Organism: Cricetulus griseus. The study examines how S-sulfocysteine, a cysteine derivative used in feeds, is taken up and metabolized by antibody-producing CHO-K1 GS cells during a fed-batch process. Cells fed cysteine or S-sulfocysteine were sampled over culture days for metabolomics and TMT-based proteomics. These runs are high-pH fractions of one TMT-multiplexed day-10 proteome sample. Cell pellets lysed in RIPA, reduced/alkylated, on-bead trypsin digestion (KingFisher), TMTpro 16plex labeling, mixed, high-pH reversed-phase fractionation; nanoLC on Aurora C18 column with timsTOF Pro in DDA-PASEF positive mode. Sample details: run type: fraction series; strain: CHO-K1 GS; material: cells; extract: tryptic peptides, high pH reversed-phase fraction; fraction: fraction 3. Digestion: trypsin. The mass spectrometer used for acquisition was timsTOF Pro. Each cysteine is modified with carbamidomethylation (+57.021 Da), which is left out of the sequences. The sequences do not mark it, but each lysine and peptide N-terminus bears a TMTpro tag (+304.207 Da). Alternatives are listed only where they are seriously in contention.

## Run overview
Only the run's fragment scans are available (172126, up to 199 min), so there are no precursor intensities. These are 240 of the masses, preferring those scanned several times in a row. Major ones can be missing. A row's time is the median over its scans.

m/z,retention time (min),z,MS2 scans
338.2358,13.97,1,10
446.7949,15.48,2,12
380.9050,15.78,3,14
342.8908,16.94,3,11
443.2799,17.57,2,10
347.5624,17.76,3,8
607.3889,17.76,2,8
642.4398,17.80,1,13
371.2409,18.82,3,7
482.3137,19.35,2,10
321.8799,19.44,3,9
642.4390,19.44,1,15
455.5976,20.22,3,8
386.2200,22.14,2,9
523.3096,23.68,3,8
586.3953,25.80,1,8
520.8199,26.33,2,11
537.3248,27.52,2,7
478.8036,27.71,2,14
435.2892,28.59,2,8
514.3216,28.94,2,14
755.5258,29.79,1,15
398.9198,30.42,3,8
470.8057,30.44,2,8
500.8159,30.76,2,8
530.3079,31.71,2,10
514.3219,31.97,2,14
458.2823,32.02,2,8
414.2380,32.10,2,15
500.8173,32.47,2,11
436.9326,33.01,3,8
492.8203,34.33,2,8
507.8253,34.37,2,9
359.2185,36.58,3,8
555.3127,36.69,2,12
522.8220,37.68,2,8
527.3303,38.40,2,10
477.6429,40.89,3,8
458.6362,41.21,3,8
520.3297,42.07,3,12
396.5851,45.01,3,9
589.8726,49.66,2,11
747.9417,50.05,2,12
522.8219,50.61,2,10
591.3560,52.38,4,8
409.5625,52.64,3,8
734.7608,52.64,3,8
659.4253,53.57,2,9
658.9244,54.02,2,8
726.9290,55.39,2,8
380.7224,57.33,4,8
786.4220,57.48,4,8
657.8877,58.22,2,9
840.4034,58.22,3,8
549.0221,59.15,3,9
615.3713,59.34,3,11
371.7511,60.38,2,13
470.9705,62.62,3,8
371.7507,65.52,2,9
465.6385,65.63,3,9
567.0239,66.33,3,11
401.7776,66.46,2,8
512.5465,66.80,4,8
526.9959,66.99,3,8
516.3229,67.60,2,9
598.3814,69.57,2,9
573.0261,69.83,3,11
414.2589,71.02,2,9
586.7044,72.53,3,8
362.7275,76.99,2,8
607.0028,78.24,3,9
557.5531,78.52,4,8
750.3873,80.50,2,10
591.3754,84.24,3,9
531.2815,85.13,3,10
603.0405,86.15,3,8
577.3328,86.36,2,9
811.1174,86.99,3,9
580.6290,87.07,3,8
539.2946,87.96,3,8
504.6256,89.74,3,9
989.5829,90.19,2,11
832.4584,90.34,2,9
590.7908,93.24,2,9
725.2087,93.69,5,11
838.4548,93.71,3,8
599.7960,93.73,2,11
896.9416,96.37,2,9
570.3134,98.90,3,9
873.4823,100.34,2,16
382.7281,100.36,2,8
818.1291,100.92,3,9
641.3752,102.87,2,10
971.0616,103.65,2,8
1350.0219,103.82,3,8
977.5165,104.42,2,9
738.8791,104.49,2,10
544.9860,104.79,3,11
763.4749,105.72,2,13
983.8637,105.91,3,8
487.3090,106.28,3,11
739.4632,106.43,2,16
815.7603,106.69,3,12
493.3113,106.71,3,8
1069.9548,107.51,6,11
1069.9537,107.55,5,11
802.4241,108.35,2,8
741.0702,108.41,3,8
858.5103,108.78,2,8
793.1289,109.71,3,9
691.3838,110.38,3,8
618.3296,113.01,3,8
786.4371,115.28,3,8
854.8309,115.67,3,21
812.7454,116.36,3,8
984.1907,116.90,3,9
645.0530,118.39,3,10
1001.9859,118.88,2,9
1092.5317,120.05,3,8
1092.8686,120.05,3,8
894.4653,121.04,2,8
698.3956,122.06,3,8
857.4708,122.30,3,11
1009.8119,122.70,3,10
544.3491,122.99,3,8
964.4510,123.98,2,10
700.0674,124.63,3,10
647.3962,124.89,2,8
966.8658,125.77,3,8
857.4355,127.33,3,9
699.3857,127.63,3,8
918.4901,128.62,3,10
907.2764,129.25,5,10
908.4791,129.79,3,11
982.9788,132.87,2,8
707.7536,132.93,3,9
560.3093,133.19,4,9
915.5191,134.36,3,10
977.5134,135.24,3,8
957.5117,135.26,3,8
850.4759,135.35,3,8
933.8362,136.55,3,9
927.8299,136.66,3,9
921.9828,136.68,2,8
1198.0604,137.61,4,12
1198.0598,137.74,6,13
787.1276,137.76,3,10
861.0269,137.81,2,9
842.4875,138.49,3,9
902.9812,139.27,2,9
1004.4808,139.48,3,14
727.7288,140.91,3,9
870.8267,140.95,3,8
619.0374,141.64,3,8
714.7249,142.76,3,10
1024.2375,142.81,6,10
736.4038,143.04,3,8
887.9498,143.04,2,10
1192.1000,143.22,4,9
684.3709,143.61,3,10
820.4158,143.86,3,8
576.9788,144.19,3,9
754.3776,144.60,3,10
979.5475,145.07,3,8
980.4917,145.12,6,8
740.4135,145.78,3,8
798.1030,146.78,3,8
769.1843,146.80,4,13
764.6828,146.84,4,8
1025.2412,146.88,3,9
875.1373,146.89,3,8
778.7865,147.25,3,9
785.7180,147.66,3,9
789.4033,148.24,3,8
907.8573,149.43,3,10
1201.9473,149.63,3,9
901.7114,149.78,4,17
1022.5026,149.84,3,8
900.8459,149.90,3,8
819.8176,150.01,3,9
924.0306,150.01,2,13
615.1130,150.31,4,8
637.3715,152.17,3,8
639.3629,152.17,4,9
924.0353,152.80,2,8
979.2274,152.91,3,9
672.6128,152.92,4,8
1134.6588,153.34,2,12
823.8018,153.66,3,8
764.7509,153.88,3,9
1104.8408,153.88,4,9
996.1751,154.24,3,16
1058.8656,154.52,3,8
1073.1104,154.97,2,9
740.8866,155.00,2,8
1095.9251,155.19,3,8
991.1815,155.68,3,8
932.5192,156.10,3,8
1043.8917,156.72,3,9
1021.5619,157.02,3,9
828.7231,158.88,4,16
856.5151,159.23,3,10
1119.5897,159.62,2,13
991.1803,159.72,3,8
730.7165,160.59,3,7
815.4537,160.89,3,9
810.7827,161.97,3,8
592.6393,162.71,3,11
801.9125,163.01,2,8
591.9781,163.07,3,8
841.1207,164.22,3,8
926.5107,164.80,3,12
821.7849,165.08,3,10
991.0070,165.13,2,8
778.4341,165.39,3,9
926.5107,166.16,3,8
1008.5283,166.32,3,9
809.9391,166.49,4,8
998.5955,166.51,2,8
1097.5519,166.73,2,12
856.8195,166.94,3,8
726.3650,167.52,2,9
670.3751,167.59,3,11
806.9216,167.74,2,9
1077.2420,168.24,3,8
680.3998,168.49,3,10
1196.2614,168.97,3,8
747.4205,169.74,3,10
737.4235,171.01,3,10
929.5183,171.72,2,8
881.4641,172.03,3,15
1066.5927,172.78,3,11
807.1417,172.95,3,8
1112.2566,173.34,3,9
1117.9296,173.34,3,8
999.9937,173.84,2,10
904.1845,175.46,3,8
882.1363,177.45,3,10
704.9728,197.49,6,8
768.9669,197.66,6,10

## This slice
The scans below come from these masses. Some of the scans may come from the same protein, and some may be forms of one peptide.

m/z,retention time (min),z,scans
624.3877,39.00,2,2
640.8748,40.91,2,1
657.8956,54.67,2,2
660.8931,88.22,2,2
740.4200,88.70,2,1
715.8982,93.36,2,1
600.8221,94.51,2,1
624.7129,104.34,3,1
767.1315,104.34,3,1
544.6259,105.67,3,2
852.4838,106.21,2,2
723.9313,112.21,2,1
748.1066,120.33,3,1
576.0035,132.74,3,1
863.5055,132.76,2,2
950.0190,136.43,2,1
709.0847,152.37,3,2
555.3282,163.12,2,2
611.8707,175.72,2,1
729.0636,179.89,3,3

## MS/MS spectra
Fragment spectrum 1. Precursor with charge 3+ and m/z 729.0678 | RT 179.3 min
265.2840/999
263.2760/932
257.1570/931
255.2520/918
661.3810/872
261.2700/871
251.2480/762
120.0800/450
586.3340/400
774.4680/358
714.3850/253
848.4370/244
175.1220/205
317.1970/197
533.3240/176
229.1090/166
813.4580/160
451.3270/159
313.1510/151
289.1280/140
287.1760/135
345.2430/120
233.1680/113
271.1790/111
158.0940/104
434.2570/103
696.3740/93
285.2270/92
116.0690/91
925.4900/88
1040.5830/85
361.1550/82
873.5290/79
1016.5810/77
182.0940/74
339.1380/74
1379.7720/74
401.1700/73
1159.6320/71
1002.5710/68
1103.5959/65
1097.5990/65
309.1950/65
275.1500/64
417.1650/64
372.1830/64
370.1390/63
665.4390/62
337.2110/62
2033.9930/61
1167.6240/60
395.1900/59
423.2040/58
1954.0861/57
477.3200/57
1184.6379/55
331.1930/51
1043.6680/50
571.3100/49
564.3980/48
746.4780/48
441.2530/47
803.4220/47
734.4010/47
Peptide matches: no peptide assigned

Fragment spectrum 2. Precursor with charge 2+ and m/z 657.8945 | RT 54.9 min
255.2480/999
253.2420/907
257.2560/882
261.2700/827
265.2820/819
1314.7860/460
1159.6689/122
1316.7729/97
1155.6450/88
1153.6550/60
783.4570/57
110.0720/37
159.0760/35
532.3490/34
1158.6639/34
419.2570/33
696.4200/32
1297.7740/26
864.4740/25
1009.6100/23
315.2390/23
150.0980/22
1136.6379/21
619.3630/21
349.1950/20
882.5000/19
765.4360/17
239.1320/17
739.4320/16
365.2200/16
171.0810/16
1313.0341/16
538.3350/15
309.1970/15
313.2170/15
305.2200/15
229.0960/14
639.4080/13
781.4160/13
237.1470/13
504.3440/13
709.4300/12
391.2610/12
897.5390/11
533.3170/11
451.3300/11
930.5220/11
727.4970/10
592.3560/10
Peptide matches:
1) NISGTSK (90%)
Assigned peaks:
parent 1314.7860
y5 783.4570
b2 532.3490
b1 419.2570
y4 696.4200
b6 864.4740
b3 619.3630
y5-H2O 765.4360
y3 639.4080
a2 504.3440
a1 391.2610

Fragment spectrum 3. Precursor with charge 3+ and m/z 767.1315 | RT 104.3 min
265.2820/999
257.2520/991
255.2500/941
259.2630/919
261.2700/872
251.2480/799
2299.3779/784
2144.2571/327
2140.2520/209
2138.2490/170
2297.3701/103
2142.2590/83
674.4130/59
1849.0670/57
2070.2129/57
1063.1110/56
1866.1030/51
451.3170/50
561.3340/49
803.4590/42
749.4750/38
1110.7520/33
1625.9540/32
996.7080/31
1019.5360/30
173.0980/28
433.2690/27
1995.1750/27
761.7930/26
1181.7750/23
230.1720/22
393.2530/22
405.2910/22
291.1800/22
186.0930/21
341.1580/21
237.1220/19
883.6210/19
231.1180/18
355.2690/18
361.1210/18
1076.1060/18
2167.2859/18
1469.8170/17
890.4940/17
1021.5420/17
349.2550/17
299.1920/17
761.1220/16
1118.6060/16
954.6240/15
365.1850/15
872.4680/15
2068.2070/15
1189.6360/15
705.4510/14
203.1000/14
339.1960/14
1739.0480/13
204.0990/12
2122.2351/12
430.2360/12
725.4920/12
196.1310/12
Peptide matches:
1) QQIESEVANLKK (90%)
Assigned peaks:
parent 2299.3779
b3 674.4130
b11 1849.0670
y1 451.3170
b2 561.3340
b4 803.4590
y4 1110.7520
y9 1625.9540
y3 996.7080
b6 1019.5360
b1 433.2690
y5 1181.7750
y2 883.6210
b5 890.4940
parent-H2O 3+ 761.1220
b7 1118.6060
b5-H2O 872.4680
b8 1189.6360
y7 2+ 705.4510
y10 1739.0480

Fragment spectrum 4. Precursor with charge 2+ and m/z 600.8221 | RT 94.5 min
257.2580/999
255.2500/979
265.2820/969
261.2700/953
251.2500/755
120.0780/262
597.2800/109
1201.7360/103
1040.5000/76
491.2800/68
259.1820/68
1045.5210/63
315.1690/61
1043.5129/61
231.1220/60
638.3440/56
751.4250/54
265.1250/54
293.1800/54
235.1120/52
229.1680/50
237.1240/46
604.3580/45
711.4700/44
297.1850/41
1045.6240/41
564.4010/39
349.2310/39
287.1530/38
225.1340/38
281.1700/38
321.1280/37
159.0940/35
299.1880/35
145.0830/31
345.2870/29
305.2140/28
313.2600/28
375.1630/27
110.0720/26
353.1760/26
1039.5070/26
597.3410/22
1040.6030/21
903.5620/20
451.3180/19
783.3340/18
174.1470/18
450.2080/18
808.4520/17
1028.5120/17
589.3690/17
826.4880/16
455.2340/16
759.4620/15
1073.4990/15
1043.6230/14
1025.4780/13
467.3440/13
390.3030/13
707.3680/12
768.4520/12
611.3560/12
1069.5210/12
Peptide matches:
1) IADFGMSR (90%)
Assigned peaks:
immonium F 120.0780
y5 597.2800
b4 751.4250
b3 604.3580
cleaved tag 305.2140
y7 783.3340
y4 450.2080
b5 808.4520
a1 390.3030

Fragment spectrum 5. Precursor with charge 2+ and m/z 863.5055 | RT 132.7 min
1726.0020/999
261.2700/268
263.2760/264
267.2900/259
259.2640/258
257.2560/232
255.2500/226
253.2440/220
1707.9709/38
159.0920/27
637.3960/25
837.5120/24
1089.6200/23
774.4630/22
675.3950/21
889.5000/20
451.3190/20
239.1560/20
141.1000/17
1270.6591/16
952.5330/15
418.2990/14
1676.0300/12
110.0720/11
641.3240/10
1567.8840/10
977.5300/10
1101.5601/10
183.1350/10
Peptide matches:
1) LQEVDSLWK (90%)
Assigned peaks:
parent 1726.0020
immonium W 159.0920
y2 637.3960
y4 837.5120
b7 1089.6200
b4 774.4630
b3 675.3950
b5 889.5000
y1 451.3190
y5 952.5330
b1 418.2990

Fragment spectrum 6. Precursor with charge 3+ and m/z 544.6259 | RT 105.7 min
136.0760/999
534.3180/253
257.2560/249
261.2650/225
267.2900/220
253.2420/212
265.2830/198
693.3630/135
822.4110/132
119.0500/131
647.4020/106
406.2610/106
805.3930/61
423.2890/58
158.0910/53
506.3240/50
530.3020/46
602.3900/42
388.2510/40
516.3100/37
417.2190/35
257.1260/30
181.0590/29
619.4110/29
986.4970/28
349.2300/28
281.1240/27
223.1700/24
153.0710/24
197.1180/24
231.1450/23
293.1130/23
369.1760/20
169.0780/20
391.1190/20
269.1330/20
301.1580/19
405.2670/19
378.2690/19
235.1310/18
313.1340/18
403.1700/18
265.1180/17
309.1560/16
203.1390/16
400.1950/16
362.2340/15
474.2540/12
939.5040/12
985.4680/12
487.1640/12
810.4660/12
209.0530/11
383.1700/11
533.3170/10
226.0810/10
Peptide matches:
1) TQLYEYLQNR (99%)
Assigned peaks:
immonium Y 136.0760
b2 534.3180
y5 693.3630
y6 822.4110
b3 647.4020
b1 406.2610
y1-NH3 158.0910
a2 506.3240
y4 530.3020
b2-H2O 516.3100
y3 417.2190
a3 619.4110
YE internal 293.1130
a1 378.2690
YE-CO internal 265.1180
y3-NH3 400.1950
b5 939.5040
y7 985.4680
b4 810.4660

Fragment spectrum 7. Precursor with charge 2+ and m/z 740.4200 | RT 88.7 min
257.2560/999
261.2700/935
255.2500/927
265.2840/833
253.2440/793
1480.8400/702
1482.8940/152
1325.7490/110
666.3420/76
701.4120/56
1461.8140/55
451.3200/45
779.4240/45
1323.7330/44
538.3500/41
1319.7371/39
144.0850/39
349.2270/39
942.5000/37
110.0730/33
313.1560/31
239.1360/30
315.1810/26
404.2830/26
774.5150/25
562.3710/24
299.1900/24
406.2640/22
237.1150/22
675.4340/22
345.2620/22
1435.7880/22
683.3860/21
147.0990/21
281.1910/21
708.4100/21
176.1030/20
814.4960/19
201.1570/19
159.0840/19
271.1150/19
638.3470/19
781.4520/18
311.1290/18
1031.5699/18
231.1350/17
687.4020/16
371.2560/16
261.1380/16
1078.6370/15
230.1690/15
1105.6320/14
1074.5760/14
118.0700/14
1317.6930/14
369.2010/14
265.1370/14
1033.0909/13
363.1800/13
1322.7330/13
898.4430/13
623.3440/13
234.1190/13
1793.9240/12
Peptide matches:
1) TMEIYSK (90%)
Assigned peaks:
b3 666.3420
y3 701.4120
y1 451.3200
b4 779.4240
y2 538.3500
b5 942.5000
b1 406.2640
y4 814.4960
a3 638.3470
y6 1074.5760

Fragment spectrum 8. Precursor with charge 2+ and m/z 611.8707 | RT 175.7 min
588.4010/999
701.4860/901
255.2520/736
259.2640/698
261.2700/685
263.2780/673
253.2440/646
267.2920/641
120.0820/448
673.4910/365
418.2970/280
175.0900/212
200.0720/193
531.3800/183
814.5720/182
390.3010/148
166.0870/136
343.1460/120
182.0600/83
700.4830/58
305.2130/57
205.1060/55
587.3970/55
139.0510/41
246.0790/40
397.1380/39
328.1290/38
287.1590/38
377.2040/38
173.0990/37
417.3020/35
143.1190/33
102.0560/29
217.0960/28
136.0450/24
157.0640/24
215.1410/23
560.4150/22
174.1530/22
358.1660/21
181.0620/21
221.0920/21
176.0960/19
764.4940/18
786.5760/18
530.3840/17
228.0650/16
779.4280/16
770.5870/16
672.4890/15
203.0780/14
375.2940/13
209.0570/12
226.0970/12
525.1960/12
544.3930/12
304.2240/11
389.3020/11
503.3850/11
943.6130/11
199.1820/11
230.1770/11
Peptide matches:
1) ILGLLENF (99%)
Assigned peaks:
b3 588.4010
b4 701.4860
immonium F 120.0820
a4 673.4910
b1 418.2970
b2 531.3800
b5 814.5720
a1 390.3010
y1 166.0870
cleaved tag 305.2130
immonium E 102.0560
a3 560.4150
a5 786.5760
a2 503.3850
b6 943.6130

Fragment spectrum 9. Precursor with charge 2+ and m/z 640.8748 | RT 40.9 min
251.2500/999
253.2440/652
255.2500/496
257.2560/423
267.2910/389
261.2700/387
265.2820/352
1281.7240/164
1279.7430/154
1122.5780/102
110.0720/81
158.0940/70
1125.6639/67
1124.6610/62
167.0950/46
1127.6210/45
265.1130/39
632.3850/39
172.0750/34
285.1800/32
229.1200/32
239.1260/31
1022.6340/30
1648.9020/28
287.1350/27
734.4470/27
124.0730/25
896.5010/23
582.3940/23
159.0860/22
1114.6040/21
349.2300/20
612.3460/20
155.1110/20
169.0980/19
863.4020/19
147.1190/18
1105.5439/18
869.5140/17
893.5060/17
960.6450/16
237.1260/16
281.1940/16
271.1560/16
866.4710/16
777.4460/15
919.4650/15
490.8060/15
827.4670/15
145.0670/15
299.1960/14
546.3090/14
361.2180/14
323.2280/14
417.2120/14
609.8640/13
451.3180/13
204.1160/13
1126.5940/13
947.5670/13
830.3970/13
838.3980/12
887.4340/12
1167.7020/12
Peptide matches: not identified

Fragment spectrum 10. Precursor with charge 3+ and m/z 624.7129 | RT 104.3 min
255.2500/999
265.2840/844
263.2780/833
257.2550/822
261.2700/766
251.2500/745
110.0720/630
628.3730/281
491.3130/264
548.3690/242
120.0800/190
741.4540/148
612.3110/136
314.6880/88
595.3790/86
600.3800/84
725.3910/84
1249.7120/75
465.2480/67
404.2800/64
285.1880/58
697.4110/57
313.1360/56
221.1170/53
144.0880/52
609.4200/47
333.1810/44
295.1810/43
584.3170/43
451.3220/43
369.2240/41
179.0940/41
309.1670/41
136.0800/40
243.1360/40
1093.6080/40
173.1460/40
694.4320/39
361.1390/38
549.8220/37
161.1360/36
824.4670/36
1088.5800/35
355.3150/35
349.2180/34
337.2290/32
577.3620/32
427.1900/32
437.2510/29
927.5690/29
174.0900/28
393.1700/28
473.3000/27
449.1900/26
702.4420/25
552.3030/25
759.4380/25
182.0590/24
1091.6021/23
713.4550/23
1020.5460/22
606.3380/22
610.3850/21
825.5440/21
Peptide matches:
1) VSHLLQDNLPK (99%)
Assigned peaks:
immonium H 110.0720
b3 628.3730
b2 491.3130
y2 548.3690
b4 741.4540
b3 2+ 314.6880
a3 600.3800
b1 404.2800
y1 451.3220
y5-NH3 2+ 437.2510
b2-H2O 473.3000
a4 713.4550
b8 2+ 606.3380

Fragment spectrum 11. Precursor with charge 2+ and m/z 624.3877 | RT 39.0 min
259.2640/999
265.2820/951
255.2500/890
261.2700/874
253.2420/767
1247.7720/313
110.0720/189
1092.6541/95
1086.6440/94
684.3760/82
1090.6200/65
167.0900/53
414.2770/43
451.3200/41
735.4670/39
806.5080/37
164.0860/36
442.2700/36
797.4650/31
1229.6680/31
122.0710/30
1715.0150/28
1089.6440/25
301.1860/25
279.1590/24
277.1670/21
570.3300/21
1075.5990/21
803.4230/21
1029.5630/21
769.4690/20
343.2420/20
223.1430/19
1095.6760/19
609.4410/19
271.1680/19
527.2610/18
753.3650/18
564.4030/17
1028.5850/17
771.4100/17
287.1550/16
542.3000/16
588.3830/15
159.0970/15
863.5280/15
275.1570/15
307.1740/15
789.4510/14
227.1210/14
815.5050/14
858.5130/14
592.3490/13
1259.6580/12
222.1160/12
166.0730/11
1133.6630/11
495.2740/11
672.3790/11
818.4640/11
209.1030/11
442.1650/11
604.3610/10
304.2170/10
Peptide matches:
1) HAGGLGK (55%)
2) HAGGGLK (30%)
The order of two neighbouring residues is in doubt.
Assigned peaks, assuming the first:
parent 1247.7720
immonium H 110.0720
a1 414.2770
y1 451.3200
y5 735.4670
y6 806.5080
b1 442.2700
b6 797.4650
b3 570.3300

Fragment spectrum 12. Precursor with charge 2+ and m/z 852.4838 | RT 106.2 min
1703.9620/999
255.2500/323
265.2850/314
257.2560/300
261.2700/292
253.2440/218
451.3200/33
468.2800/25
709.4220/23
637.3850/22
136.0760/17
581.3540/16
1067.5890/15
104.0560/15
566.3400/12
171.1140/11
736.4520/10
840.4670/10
Peptide matches:
1) YLGAMQVADK (90%)
Assigned peaks:
parent 1703.9620
y1 451.3200
b1 468.2800
b4 709.4220
y3 637.3850
immonium Y 136.0760
b7 1067.5890
y4 736.4520
b5 840.4670

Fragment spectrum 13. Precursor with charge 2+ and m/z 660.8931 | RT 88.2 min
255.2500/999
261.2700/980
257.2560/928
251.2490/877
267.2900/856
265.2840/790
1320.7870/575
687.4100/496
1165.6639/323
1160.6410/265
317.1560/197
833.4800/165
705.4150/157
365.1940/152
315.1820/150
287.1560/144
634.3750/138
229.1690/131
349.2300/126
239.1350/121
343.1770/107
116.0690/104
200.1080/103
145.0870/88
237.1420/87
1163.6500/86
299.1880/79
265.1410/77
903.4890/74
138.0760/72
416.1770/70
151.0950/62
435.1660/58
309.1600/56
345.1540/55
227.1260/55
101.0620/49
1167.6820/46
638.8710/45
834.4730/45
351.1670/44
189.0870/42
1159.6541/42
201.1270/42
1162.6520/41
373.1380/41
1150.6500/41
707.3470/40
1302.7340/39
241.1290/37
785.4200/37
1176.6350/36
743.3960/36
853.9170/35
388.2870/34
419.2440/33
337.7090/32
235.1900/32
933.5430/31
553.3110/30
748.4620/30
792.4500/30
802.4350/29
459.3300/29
Peptide matches:
1) LTDAQVLTR (90%)
Assigned peaks:
parent 1320.7870
y6 687.4100
b5 833.4800
b4 705.4150
b3 634.3750
y8 903.4890
y7-NH3 785.4200
y7 802.4350

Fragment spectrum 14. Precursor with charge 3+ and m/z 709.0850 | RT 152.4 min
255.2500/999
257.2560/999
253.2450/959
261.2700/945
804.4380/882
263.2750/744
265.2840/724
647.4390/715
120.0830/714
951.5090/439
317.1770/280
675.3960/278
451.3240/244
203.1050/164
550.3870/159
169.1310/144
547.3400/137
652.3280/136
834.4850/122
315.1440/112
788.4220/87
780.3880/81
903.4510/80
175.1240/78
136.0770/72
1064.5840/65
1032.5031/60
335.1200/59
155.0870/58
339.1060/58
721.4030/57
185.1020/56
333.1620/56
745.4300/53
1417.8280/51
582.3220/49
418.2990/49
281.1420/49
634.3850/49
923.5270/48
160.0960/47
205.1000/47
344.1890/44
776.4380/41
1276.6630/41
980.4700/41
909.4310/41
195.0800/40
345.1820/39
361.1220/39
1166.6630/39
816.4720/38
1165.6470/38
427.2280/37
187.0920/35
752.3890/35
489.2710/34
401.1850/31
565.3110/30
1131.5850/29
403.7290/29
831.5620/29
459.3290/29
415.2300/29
Peptide matches:
1) IEQEFLTEALPVK (99%)
Assigned peaks:
b4 804.4380
y3 647.4390
immonium F 120.0830
b5 951.5090
b3 675.3960
y1 451.3240
y2 550.3870
b2 547.3400
b6 1064.5840
b1 418.2990
b8-H2O 1276.6630
b7 1165.6470
y5 831.5620
Apparently also in the isolation window: MTDQEAIQDLWQWR/3 at m/z 708.69, with b3 652.3280, b4 780.3880, y5 788.4220, y6 903.4510, b5 909.4310, b6 980.4700

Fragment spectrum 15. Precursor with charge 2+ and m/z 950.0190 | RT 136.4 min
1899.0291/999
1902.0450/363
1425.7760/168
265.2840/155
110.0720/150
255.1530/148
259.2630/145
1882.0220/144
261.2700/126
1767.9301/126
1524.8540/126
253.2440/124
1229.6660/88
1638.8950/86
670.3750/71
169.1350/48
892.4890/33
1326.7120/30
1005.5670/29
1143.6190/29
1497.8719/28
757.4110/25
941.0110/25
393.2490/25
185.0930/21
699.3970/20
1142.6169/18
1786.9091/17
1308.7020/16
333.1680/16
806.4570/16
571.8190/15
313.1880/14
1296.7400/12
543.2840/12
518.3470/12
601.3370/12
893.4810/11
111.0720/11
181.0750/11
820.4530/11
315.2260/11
Peptide matches:
1) LNLSCIHSPVVNEL (99%)
Assigned peaks:
parent 1899.0291
b10 1425.7760
immonium H 110.0720
b13 1767.9301
b11 1524.8540
b8 1229.6660
b12 1638.8950
y6 670.3750
b5 892.4890
b9 1326.7120
b6 1005.5670
y7 757.4110
parent-H2O 2+ 941.0110
b7 1142.6169
b9-H2O 1308.7020
b7 2+ 571.8190
VVN internal 313.1880

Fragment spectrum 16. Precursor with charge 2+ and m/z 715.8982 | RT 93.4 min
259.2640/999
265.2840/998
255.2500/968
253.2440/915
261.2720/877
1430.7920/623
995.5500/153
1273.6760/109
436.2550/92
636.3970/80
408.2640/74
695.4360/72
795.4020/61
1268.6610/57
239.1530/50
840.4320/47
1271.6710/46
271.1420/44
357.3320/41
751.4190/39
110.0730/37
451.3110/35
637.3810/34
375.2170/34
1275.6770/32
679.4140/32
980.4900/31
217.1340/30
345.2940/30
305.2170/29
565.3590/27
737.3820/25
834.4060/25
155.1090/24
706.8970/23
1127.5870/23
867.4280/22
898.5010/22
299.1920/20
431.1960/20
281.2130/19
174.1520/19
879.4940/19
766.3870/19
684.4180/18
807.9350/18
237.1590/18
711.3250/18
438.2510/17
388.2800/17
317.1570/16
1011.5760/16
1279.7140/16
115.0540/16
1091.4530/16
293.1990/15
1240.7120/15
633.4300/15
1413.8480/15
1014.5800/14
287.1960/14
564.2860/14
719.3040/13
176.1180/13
Peptide matches:
1) MPFDANK (90%)
Assigned peaks:
parent 1430.7920
y6 995.5500
b1 436.2550
y3 636.3970
a1 408.2640
b4 795.4020
y4 751.4190
y1 451.3110
b6 980.4900
y2 565.3590
parent-H2O 2+ 706.8970
y5 898.5010

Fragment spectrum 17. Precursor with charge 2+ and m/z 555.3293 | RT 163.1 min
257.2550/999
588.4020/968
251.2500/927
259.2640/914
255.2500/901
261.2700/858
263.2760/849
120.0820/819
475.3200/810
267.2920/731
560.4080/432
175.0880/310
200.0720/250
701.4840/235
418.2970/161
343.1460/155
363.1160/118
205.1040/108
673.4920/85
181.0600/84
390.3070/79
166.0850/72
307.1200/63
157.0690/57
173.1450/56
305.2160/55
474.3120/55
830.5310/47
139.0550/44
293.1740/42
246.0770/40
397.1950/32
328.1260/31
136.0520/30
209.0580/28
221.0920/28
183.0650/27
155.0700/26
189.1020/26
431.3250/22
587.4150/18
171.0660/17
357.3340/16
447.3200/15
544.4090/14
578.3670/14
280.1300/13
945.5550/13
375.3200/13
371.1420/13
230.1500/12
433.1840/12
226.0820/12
Against scan 8, this peptide measures about 113.08 Da lighter. The peaks in common include scan 8's b1 and y1. Moved by the same mass: that scan's b3 to 475.3200 (b2 here), b4 to 588.4020 (b3 here), b5 to 701.4840 (b4 here), b6 to 830.5310 (b5 here).
Peptide matches:
1) LGLLENF (95%)
Assigned peaks:
b3 588.4020
immonium F 120.0820
b2 475.3200
a3 560.4080
b4 701.4840
b1 418.2970
a4 673.4920
a1 390.3070
y1 166.0850
cleaved tag 305.2160
b5 830.5310
a2 447.3200
y2 280.1300

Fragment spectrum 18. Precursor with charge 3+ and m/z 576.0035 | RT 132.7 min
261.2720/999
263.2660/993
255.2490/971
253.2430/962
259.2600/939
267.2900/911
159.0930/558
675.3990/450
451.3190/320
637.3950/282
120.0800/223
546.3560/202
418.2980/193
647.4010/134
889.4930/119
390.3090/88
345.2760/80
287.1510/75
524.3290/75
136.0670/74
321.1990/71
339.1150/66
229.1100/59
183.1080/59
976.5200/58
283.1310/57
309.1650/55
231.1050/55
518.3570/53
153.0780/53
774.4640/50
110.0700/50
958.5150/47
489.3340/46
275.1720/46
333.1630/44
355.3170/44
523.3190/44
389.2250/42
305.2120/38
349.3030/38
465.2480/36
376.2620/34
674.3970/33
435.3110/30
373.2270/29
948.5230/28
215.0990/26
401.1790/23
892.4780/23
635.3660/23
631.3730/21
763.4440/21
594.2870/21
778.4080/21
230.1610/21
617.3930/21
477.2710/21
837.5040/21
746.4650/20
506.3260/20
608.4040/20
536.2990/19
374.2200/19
Same neutral mass as scan 5, at another charge and at about the same time. Recurring here: scan 5's b1, b3, b4, b5, y1 and y2.
Peptide matches:
1) LQEVDSLWK (99%)
Assigned peaks:
immonium W 159.0930
b3 675.3990
y1 451.3190
y2 637.3950
b2 546.3560
b1 418.2980
a3 647.4010
b5 889.4930
b6 976.5200
a2 518.3570
b4 774.4640
b6-H2O 958.5150
cleaved tag 305.2120

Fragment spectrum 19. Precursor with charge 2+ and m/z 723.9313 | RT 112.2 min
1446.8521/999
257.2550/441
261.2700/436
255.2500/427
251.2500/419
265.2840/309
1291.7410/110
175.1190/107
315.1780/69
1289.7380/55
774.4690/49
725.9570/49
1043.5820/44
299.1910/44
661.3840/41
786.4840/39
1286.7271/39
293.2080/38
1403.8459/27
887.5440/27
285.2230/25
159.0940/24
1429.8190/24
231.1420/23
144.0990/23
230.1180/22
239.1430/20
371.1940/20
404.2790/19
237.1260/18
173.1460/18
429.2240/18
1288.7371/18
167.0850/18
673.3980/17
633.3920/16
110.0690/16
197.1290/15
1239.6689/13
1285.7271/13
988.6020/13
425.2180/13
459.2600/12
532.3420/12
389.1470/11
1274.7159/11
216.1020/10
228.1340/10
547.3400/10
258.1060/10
Peptide matches:
1) VQEIITNAVR (90%)
Assigned peaks:
parent 1446.8521
y1 175.1190
b4 774.4690
y9 1043.5820
b3 661.3840
y7 786.4840
b5 887.5440
b1 404.2790
y6 673.3980
a3 633.3920
b6 988.6020
b2 532.3420

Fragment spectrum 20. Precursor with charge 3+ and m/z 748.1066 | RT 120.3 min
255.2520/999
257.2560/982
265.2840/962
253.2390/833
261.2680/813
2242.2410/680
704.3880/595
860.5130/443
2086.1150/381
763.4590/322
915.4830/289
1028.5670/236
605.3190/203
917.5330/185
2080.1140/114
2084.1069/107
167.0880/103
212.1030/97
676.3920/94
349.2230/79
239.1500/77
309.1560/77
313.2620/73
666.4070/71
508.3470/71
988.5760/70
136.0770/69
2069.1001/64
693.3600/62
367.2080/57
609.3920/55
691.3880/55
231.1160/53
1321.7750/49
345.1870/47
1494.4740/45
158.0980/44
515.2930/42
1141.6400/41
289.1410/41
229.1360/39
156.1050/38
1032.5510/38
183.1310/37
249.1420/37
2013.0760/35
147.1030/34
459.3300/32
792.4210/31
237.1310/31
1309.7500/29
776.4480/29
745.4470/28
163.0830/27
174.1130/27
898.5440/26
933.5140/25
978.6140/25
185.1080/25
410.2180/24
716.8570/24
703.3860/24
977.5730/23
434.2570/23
Peptide matches:
1) EGNVPNIIIAGPPGTGK (99%)
Assigned peaks:
b4 704.3880
y6 860.5130
y5 763.4590
b6 915.4830
b7 1028.5670
b3 605.3190
y7 917.5330
a4 676.3920
GPPG internal 309.1560
y4 666.4070
y2 508.3470
y8 988.5760
y3 609.3920
b8 1141.6400
y5-H2O 745.4470
b1 434.2570

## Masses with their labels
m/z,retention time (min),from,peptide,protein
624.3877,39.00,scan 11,HAGGLGK (uncertain),"Ddr1, if the peptide is right"
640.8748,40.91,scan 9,unlabelled,-
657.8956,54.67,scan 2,NISGTSK,Alas1
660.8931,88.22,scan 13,LTDAQVLTR,Rfc2
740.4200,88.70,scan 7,TMEIYSK,Rfc2
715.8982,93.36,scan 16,MPFDANK,Ctnnbl1
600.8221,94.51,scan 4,IADFGMSR,Ddr1
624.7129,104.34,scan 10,VSHLLQDNLPK,Alas1
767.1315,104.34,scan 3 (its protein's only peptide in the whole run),QQIESEVANLKK,Cops7a (rests on one peptide)
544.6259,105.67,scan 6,TQLYEYLQNR,Nop58
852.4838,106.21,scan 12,YLGAMQVADK,Ctnnbl1
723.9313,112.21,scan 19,VQEIITNAVR,Rrm2
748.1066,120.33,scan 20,EGNVPNIIIAGPPGTGK,Rfc2
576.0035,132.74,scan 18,LQEVDSLWK,Nop58
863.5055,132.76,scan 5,LQEVDSLWK,Nop58
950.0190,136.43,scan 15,LNLSCIHSPVVNEL,Nop58
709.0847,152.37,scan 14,IEQEFLTEALPVK,Rrm2
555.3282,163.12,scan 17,LGLLENF,Ctnnbl1
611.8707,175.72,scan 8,ILGLLENF,Ctnnbl1
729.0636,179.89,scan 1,unlabelled,-

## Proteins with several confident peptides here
- Scans 2 and 10: 2 peptides of 5-aminolevulinate synthase (Alas1, A0A8C2LBK4). These scans cover residues 182-192 and 282-288 of its 640 residues.
- Scans 5, 6, 15 and 18: 3 peptides of Nucleolar protein 58 (Nop58, A0A8C2MFF6). These scans cover residues 22-30, 102-115 and 269-278 of its 538 residues.
- Scans 7, 13 and 20: 3 peptides of Replication factor C subunit 2 (Rfc2, A0A9J7JIC1). These scans cover residues 64-80, 155-161 and 205-213 of its 392 residues.
- Scans 8, 12, 16 and 17: 4 peptides of Beta-catenin-like protein 1 (Ctnnbl1, G3GXY1). These scans cover residues 253-259, 448-457 and 556-563 of its 563 residues.
- Scans 14 and 19: 2 peptides of Ribonucleoside-diphosphate reductase subunit M2 (Rrm2, G3I2K8). These scans cover residues 290-312 of its 390 residues.